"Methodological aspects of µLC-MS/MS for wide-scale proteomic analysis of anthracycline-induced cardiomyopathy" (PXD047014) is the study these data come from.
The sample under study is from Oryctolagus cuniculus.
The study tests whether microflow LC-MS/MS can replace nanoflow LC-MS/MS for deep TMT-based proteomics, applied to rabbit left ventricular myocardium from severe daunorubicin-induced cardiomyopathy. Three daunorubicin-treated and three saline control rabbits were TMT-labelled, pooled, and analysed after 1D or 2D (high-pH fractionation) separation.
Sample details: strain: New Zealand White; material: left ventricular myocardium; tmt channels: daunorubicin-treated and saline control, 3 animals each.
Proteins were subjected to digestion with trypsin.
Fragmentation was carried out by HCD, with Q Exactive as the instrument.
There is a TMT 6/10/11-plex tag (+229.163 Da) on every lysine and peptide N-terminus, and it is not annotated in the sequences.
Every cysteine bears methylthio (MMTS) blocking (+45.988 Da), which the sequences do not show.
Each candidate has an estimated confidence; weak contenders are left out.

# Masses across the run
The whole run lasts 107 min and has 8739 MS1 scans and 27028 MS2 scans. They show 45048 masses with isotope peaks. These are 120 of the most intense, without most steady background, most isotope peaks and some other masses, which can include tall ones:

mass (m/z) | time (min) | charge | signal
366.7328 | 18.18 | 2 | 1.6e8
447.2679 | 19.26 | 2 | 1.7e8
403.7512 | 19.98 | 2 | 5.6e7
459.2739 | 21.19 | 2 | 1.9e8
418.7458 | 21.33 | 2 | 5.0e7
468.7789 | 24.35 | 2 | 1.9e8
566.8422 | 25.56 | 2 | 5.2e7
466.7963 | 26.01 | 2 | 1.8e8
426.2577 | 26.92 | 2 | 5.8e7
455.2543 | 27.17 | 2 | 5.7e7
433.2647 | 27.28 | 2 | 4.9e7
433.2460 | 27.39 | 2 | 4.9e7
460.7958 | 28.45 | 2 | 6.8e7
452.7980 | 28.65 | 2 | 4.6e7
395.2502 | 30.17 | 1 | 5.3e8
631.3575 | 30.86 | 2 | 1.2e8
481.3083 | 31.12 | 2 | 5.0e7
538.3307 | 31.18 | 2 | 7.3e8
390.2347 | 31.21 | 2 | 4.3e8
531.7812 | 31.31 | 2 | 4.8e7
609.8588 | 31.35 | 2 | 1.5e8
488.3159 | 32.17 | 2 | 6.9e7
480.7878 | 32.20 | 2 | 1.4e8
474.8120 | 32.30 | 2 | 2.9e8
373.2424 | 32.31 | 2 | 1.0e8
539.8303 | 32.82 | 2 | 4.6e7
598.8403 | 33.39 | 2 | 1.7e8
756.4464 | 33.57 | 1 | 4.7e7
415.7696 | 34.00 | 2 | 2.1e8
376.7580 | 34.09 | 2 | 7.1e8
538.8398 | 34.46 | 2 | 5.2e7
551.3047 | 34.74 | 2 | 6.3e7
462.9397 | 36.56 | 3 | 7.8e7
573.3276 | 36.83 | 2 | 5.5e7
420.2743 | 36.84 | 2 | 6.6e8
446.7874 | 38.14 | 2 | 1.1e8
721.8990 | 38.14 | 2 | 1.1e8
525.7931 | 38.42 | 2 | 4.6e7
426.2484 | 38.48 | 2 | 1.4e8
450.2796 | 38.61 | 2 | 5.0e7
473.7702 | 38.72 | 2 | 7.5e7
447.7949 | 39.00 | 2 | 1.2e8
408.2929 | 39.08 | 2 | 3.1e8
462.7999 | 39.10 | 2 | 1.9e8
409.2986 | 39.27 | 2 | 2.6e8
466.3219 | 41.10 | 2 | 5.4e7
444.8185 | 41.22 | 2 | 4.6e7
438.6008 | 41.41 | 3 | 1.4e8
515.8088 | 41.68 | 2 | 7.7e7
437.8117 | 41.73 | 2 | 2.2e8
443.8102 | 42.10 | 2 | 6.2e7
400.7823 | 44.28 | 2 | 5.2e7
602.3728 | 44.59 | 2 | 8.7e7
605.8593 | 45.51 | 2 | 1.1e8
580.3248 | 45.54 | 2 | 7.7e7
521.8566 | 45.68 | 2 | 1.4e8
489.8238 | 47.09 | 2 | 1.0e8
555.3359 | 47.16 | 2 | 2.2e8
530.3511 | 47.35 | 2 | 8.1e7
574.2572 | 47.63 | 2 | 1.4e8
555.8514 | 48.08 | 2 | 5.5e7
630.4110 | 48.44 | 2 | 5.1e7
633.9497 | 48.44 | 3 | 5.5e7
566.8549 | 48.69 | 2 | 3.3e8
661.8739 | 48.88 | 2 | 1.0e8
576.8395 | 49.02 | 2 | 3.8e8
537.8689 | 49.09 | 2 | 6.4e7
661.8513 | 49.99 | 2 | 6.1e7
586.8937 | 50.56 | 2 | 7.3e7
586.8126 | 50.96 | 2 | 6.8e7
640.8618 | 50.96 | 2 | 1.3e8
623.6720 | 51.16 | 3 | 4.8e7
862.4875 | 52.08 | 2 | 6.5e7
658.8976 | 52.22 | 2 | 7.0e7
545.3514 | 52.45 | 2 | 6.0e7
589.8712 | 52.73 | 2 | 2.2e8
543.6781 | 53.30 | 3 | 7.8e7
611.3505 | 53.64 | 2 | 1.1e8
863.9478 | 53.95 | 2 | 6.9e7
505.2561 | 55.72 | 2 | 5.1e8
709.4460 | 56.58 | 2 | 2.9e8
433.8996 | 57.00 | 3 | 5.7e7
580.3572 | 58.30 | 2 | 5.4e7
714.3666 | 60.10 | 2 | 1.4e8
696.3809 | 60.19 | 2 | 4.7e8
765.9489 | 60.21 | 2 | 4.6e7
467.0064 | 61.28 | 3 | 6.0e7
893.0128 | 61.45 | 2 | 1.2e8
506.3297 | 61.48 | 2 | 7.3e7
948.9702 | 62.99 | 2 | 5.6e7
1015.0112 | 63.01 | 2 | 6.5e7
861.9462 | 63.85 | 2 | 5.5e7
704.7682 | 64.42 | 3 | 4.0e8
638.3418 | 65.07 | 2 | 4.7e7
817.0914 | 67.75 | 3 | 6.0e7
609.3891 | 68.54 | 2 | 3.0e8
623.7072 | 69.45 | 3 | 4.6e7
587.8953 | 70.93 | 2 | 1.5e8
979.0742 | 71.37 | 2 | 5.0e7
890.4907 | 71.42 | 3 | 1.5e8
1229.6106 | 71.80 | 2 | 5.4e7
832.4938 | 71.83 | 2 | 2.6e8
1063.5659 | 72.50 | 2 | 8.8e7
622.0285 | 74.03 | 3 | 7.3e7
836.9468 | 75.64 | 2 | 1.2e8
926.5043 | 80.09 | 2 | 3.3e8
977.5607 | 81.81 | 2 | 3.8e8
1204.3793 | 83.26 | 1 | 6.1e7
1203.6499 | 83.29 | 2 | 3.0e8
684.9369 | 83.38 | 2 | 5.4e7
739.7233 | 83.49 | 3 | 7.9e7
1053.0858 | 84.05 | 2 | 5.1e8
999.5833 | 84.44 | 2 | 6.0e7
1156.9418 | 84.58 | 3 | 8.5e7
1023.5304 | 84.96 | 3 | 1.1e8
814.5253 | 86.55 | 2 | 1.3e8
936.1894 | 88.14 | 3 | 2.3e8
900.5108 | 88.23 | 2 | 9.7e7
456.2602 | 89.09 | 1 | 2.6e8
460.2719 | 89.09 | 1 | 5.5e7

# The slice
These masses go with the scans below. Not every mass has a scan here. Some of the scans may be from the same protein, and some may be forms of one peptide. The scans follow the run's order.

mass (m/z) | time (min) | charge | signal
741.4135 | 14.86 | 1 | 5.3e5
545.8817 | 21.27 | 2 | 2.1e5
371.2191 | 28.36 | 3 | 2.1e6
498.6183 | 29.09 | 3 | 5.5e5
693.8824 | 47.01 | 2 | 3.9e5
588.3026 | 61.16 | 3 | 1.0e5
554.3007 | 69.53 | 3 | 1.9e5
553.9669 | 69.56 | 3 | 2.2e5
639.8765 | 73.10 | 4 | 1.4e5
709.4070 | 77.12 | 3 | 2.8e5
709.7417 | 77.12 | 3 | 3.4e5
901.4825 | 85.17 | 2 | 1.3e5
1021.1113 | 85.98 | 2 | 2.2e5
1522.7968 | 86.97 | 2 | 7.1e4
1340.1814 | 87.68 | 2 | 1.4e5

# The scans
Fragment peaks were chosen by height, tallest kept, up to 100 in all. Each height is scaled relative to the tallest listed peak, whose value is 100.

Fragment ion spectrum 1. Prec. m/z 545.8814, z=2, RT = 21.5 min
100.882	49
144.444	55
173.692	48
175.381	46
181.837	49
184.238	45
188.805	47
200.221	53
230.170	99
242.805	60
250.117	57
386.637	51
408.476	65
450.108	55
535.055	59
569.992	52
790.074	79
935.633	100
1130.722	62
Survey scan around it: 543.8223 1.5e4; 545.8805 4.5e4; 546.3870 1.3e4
Peak annotations: -
Peptide call: not identified

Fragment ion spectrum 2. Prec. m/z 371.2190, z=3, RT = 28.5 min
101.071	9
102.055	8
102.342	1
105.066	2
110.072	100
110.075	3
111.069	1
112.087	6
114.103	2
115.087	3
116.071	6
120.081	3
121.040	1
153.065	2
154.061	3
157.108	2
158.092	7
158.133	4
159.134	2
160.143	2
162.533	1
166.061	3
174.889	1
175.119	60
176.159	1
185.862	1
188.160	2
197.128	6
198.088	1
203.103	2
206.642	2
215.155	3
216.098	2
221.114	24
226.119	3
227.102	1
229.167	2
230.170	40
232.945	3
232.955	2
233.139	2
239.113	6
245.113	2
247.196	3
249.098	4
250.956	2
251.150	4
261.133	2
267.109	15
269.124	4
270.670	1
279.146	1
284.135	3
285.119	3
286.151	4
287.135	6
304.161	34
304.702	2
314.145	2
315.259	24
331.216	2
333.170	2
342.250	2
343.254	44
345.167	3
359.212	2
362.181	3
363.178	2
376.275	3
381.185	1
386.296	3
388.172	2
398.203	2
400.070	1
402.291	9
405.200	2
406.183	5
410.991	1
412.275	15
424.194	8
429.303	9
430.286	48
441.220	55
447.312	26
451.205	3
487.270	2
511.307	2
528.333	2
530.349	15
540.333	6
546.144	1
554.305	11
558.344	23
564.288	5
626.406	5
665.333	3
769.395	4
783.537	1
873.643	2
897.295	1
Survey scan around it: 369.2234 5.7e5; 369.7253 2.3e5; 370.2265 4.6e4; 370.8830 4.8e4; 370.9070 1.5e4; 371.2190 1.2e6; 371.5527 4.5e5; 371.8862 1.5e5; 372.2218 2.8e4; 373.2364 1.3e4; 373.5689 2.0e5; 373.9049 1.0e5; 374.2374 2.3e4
Peak annotations: 175.119: y1 | 304.161: y2 | 441.220: y3 | 221.114: y3^2 | 554.305: y4 | 769.395: y6 | 343.254: b1 | 430.286: b2 | 558.344: b3 | 157.108: y1-H2O | 158.092: y1-NH3 | 286.151: y2-H2O | 287.135: y2-NH3 | 424.194: y3-NH3 | 665.333: y5-NH3 | 333.170: y5-NH3^2 | 412.275: b2-H2O | 540.333: b3-H2O | 315.259: a1 | 402.291: a2 | 530.349: a3 | 198.088: int(SQ-H2O) | 216.098: int(SQ) | 239.113: int(HE-CO) | 249.098: int(HE-H2O) | 251.150: int(IH) | 267.109: int(HE) | 101.071: immonium Q | 102.055: immonium E | 110.072: immonium H | 112.087: immonium R-NH3 | 230.170: whole tag
Peptide call: ISQIHER (98%)
From: Phosphoglucomutase 5 (PGM5, G1T6S2)

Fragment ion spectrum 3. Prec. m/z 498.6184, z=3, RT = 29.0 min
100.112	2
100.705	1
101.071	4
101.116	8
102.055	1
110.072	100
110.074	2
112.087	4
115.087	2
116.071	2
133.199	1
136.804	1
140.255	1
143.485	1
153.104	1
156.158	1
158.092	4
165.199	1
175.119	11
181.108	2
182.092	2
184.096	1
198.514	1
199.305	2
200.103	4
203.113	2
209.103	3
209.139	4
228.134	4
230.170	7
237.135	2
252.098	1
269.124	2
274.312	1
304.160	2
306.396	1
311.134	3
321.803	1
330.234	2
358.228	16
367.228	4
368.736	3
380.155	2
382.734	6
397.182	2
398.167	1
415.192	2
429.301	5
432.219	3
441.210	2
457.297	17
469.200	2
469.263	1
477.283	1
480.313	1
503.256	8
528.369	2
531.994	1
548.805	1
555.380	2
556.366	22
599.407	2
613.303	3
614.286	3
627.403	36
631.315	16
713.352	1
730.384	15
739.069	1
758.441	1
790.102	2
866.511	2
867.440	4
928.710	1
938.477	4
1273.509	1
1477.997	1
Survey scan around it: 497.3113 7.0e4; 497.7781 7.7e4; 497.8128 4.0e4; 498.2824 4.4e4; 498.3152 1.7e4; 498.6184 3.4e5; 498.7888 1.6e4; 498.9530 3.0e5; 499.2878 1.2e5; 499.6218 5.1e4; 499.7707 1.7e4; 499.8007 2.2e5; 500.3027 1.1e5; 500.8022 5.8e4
Peak annotations: 175.119: y1 | 304.160: y2 | 432.219: y3 | 503.256: y4 | 631.315: y5 | 730.384: y6 | 867.440: y7 | 938.477: y8 | 358.228: b1 | 457.297: b2 | 556.366: b3 | 627.403: b4 | 382.734: b5^2 | 158.092: y1-NH3 | 415.192: y3-NH3 | 613.303: y5-H2O | 614.286: y5-NH3 | 713.352: y6-NH3 | 330.234: a1 | 429.301: a2 | 528.369: a3 | 599.407: a4 | 181.108: int(AH-CO) | 200.103: int(QA) | 209.103: int(AH) | 209.139: int(HV-CO) | 228.134: int(VQ) | 237.135: int(HV) | 101.071: immonium Q | 102.055: immonium E | 110.072: immonium H | 112.087: immonium R-NH3 | 230.170: whole tag
Peptide call: QVVAHVQAQER (99%)
From: Protein PML (PML, G1SH00)

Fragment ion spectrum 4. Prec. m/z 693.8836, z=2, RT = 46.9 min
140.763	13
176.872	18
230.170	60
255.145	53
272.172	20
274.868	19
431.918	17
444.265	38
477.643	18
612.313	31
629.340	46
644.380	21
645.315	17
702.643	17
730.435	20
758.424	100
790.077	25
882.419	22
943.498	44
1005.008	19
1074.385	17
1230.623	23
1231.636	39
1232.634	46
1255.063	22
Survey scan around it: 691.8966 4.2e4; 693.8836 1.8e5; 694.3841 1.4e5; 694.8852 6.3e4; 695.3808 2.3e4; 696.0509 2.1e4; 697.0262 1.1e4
Peak annotations: 272.172: y2 | 629.340: y5 | 943.498: y8 | 444.265: b2 | 644.380: b4 | 758.424: b5 | 255.145: y2-NH3 | 612.313: y5-NH3 | 230.170: whole tag
Peptide call: VDTVNPPYPR (90%)
From: Vitronectin (VTN, P22458)

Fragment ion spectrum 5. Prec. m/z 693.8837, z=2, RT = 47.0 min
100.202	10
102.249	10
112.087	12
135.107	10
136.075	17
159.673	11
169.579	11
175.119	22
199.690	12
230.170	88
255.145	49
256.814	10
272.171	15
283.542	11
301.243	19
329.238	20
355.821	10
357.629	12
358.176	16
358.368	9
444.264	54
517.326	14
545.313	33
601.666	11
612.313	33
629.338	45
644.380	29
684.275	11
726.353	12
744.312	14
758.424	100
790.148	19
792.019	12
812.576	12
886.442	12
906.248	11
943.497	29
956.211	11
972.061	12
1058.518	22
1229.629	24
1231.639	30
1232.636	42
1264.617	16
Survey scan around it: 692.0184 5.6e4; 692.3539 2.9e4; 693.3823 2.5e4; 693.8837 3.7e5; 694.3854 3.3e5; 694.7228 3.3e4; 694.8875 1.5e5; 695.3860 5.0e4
Same precursor as scan 4 and at about the same time. The peaks in common include scan 4's b2, b4, b5, y2, y5 and y8.
Peak annotations: 175.119: y1 | 272.171: y2 | 629.338: y5 | 943.497: y8 | 1058.518: y9 | 329.238: b1 | 444.264: b2 | 545.313: b3 | 644.380: b4 | 758.424: b5 | 255.145: y2-NH3 | 612.313: y5-NH3 | 726.353: y6-NH3 | 301.243: a1 | 358.176: int(PPY) | 112.087: immonium R-NH3 | 136.075: immonium Y | 230.170: whole tag
Peptide call: VDTVNPPYPR (99%)
From: Vitronectin (VTN, P22458)

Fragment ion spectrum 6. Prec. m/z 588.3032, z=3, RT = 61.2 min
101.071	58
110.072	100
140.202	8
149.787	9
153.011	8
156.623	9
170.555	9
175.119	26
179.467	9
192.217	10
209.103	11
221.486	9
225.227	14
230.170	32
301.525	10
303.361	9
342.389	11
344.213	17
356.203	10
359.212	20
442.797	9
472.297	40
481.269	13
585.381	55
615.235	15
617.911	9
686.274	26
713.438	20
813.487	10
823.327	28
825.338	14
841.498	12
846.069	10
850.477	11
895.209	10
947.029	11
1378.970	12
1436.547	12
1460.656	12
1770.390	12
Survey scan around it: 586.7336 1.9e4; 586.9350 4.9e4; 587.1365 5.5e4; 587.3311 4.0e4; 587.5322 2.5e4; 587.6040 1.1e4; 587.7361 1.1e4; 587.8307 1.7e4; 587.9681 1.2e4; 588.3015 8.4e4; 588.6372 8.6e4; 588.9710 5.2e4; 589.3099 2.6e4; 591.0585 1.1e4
Peak annotations: 175.119: y1 | 615.235: y4 | 686.274: y5 | 823.327: y6 | 359.212: b1 | 472.297: b2 | 585.381: b3 | 713.438: b4 | 841.498: b5 | 209.103: int(HA) | 101.071: immonium Q | 110.072: immonium H | 230.170: whole tag
Peptide call: ELLQQVHACYQR (99%)
From: Protein PML (PML, G1SH00)

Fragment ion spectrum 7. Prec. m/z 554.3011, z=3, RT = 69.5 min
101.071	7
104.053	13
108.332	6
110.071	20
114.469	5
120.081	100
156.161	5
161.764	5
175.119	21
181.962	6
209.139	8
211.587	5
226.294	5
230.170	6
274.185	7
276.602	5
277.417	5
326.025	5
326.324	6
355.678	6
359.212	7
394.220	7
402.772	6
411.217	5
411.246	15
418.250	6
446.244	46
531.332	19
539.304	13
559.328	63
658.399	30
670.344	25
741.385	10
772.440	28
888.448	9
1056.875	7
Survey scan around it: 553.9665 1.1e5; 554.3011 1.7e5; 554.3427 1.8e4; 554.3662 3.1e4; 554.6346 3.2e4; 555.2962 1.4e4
Peak annotations: 175.119: y1 | 274.185: y2 | 411.246: y3 | 539.304: y4 | 670.344: y5 | 741.385: y6 | 888.448: y7 | 359.212: b1 | 446.244: b2 | 559.328: b3 | 658.399: b4 | 772.440: b5 | 394.220: y3-NH3 | 418.250: a2 | 531.332: a3 | 101.071: immonium Q | 104.053: immonium M | 110.071: immonium H | 120.081: immonium F | 230.170: whole tag
Peptide call: ESLVNFAMQHVR as its M+1 isotope (99%)
From: DnaJ homolog subfamily C member 10 (DNAJC10, G1SG44)

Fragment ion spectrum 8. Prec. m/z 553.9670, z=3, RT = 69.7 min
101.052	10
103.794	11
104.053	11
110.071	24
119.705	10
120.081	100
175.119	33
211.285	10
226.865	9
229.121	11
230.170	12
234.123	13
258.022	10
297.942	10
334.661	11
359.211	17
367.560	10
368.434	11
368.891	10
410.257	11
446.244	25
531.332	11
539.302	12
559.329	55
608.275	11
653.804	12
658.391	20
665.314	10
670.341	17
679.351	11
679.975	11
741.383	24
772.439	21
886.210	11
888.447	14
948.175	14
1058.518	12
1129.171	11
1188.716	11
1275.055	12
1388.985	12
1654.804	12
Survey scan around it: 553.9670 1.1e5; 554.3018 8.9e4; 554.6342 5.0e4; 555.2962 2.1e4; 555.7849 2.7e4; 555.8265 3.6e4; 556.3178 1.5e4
Peak annotations: 175.119: y1 | 539.302: y4 | 670.341: y5 | 741.383: y6 | 888.447: y7 | 359.211: b1 | 446.244: b2 | 559.329: b3 | 658.391: b4 | 772.439: b5 | 531.332: a3 | 104.053: immonium M | 110.071: immonium H | 120.081: immonium F | 230.170: whole tag
Peptide call: ESLVNFAMQHVR (99%)
From: DnaJ homolog subfamily C member 10 (DNAJC10, G1SG44)

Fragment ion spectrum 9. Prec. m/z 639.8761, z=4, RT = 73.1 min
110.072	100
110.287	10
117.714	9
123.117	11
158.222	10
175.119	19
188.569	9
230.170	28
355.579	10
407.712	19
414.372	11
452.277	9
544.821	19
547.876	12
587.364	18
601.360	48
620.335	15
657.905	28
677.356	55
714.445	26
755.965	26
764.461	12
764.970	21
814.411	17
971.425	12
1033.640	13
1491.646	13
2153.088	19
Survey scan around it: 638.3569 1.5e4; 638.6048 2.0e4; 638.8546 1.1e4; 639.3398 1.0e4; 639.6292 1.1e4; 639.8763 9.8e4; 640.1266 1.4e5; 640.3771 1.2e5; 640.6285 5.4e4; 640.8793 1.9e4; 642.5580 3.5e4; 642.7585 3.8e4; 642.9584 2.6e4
Peak annotations: 175.119: y1 | 620.335: y6 | 677.356: y7 | 814.411: y8 | 407.712: y8^2 | 544.821: b6^2 | 601.360: b7^2 | 657.905: b8^2 | 714.445: b9^2 | 764.970: b10^2 | 755.965: b10-H2O^2 | 110.072: immonium H | 230.170: whole tag
Peptide call: ELSDGKLILTLTHGSAVSTR (90%)
From: Fatty acid binding protein 3 (FABP3, G1T7R1)

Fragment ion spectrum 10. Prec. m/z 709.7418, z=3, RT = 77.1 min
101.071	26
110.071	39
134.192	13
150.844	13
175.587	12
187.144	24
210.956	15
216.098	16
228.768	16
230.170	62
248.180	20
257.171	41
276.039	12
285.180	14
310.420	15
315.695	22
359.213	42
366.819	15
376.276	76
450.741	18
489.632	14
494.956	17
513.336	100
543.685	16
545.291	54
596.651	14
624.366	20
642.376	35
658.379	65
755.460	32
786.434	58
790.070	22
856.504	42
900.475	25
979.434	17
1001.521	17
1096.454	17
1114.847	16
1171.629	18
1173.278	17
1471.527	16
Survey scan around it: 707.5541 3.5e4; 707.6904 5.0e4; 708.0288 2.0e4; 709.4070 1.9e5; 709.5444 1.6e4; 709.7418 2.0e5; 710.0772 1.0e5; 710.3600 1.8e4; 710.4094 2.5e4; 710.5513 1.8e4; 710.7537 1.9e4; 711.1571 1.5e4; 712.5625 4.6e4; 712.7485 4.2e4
Peak annotations: 376.276: y1 | 513.336: y2 | 257.171: y2^2 | 642.376: y3 | 755.460: y4 | 856.504: y5 | 359.213: b1 | 545.291: b2 | 658.379: b3 | 786.434: b4 | 900.475: b5 | 1001.521: b6 | 1171.629: b8 | 624.366: y3-H2O | 216.098: int(NT) | 101.071: immonium Q | 110.071: immonium H | 230.170: whole tag
Peptide call: EWIQNTLGVTLEHK as its M+1 isotope (99%)
From: Alkylglycerone-phosphate synthase (AGPS, U3KPJ6)

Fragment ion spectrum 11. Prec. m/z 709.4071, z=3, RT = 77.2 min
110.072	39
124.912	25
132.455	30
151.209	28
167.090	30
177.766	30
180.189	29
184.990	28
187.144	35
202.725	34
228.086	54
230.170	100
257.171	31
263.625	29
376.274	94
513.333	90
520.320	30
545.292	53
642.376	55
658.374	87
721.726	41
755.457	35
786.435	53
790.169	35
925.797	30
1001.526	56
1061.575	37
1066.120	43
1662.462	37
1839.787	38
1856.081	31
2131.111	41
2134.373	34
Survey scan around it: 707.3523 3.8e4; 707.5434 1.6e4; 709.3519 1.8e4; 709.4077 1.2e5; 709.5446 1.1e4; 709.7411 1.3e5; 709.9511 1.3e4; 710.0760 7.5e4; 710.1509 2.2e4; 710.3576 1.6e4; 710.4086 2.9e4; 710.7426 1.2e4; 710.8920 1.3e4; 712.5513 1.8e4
Peak annotations: 376.274: y1 | 513.333: y2 | 257.171: y2^2 | 642.376: y3 | 755.457: y4 | 545.292: b2 | 658.374: b3 | 786.435: b4 | 1001.526: b6 | 110.072: immonium H | 230.170: whole tag
Peptide call: EWIQNTLGVTLEHK (99%)
From: Alkylglycerone-phosphate synthase (AGPS, U3KPJ6)

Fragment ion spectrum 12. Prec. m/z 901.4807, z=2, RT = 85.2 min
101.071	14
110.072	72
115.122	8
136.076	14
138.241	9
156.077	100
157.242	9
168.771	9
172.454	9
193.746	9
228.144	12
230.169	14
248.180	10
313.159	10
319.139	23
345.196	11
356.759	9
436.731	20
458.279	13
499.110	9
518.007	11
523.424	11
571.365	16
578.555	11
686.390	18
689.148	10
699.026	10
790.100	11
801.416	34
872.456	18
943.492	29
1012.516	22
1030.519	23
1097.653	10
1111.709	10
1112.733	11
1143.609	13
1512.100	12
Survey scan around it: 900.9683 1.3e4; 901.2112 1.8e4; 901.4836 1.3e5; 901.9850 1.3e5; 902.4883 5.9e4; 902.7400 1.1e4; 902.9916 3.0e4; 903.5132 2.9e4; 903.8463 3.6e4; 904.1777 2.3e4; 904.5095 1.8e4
Peak annotations: 156.077: y1 | 319.139: y2 | 345.196: b1 | 458.279: b2 | 571.365: b3 | 686.390: b4 | 801.416: b5 | 872.456: b6 | 943.492: b7 | 1030.519: b8 | 1143.609: b9 | 1012.516: b8-H2O | 101.071: immonium Q | 110.072: immonium H | 136.076: immonium Y | 230.169: whole tag
Peptide call: DLIDDAASLVQLYH (99%)
From: Mitochondrial ribosomal protein S22 (MRPS22, G1SES8)

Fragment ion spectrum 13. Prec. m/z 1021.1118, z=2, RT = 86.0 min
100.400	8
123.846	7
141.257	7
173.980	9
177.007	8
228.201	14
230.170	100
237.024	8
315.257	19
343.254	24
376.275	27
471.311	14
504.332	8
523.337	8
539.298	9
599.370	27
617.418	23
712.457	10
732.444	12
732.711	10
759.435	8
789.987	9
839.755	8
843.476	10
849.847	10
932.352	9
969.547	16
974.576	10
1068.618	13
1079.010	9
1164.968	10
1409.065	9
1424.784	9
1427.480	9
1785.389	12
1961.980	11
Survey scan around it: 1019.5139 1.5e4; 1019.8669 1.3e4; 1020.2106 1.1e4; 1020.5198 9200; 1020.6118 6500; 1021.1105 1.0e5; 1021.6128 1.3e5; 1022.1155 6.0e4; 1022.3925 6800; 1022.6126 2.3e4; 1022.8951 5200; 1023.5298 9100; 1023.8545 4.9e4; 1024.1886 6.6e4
Peak annotations: 376.275: y1 | 504.332: y2 | 617.418: y3 | 732.444: y4 | 343.254: b1 | 471.311: b2 | 599.370: b3 | 712.457: b4 | 969.547: b6 | 1068.618: b7 | 1424.784: b10 | 843.476: y5-NH3 | 315.257: a1 | 230.170: whole tag
Peptide call: IQQLQEVLQDLQK (99%)
From: Retinoic acid induced 14 (RAI14, G1SWL6)

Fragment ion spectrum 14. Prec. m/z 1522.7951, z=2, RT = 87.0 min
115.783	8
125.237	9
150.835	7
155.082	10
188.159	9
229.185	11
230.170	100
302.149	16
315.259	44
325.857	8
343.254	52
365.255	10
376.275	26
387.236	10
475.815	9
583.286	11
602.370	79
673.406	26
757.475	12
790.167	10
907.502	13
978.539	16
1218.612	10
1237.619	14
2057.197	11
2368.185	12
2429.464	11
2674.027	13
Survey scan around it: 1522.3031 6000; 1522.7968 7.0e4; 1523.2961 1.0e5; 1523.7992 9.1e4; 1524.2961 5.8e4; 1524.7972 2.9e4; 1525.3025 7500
Peak annotations: 376.275: y1 | 602.370: y3 | 673.406: y4 | 907.502: y6 | 978.539: y7 | 1237.619: y10 | 343.254: b1 | 757.475: b5 | 315.259: a1 | 155.082: int(PG) | 302.149: int(PGF) | 230.170: whole tag
Peptide call: LPGFLANVQEAFYQGSDASFAPEK (90%)
From: N-acetylgalactosamine kinase (GALK2, A0A5F9D8E1)

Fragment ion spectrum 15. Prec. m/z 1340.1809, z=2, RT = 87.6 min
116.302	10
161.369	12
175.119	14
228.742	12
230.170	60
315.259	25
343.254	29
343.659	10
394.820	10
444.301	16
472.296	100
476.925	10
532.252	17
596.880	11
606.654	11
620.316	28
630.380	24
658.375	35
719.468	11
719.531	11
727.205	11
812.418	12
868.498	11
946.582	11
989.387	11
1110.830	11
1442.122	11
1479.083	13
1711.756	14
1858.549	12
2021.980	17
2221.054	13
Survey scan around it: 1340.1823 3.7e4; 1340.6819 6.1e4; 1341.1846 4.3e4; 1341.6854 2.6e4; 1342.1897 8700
Peak annotations: 175.119: y1 | 620.316: y6 | 2021.980: y19 | 343.254: b1 | 472.296: b2 | 658.375: b3 | 532.252: y5-NH3 | 315.259: a1 | 444.301: a2 | 630.380: a3 | 230.170: whole tag
Peptide call: LEWPLTEVAEGVFETEAPGGYR (90%)
From: Nucleoredoxin (NXN, G1SH26)

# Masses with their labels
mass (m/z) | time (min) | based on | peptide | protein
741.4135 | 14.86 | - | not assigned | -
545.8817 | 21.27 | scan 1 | not assigned | -
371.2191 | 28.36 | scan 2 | ISQIHER | PGM5
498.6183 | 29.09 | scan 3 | QVVAHVQAQER | PML
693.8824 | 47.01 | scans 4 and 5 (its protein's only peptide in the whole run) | VDTVNPPYPR | VTN (rests on one peptide)
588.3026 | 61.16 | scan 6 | ELLQQVHACYQR | PML
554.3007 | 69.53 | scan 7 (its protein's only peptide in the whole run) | ESLVNFAMQHVR as its M+1 isotope | DNAJC10 (rests on one peptide)
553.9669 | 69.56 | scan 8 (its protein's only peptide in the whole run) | ESLVNFAMQHVR | DNAJC10 (rests on one peptide)
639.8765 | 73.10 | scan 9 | ELSDGKLILTLTHGSAVSTR | FABP3
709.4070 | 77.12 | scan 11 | EWIQNTLGVTLEHK | AGPS
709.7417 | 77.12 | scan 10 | EWIQNTLGVTLEHK as its M+1 isotope | AGPS
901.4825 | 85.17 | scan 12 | DLIDDAASLVQLYH | MRPS22
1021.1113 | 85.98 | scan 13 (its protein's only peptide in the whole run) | IQQLQEVLQDLQK | RAI14 (rests on one peptide)
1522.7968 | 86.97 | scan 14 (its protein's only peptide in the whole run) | LPGFLANVQEAFYQGSDASFAPEK | GALK2 (rests on one peptide)
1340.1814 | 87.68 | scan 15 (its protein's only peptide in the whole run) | LEWPLTEVAEGVFETEAPGGYR | NXN (rests on one peptide)

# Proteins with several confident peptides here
- Scans 3 and 6: 2 peptides of Protein PML (PML, G1SH00). These scans cover residues 282-304 of its 860 residues.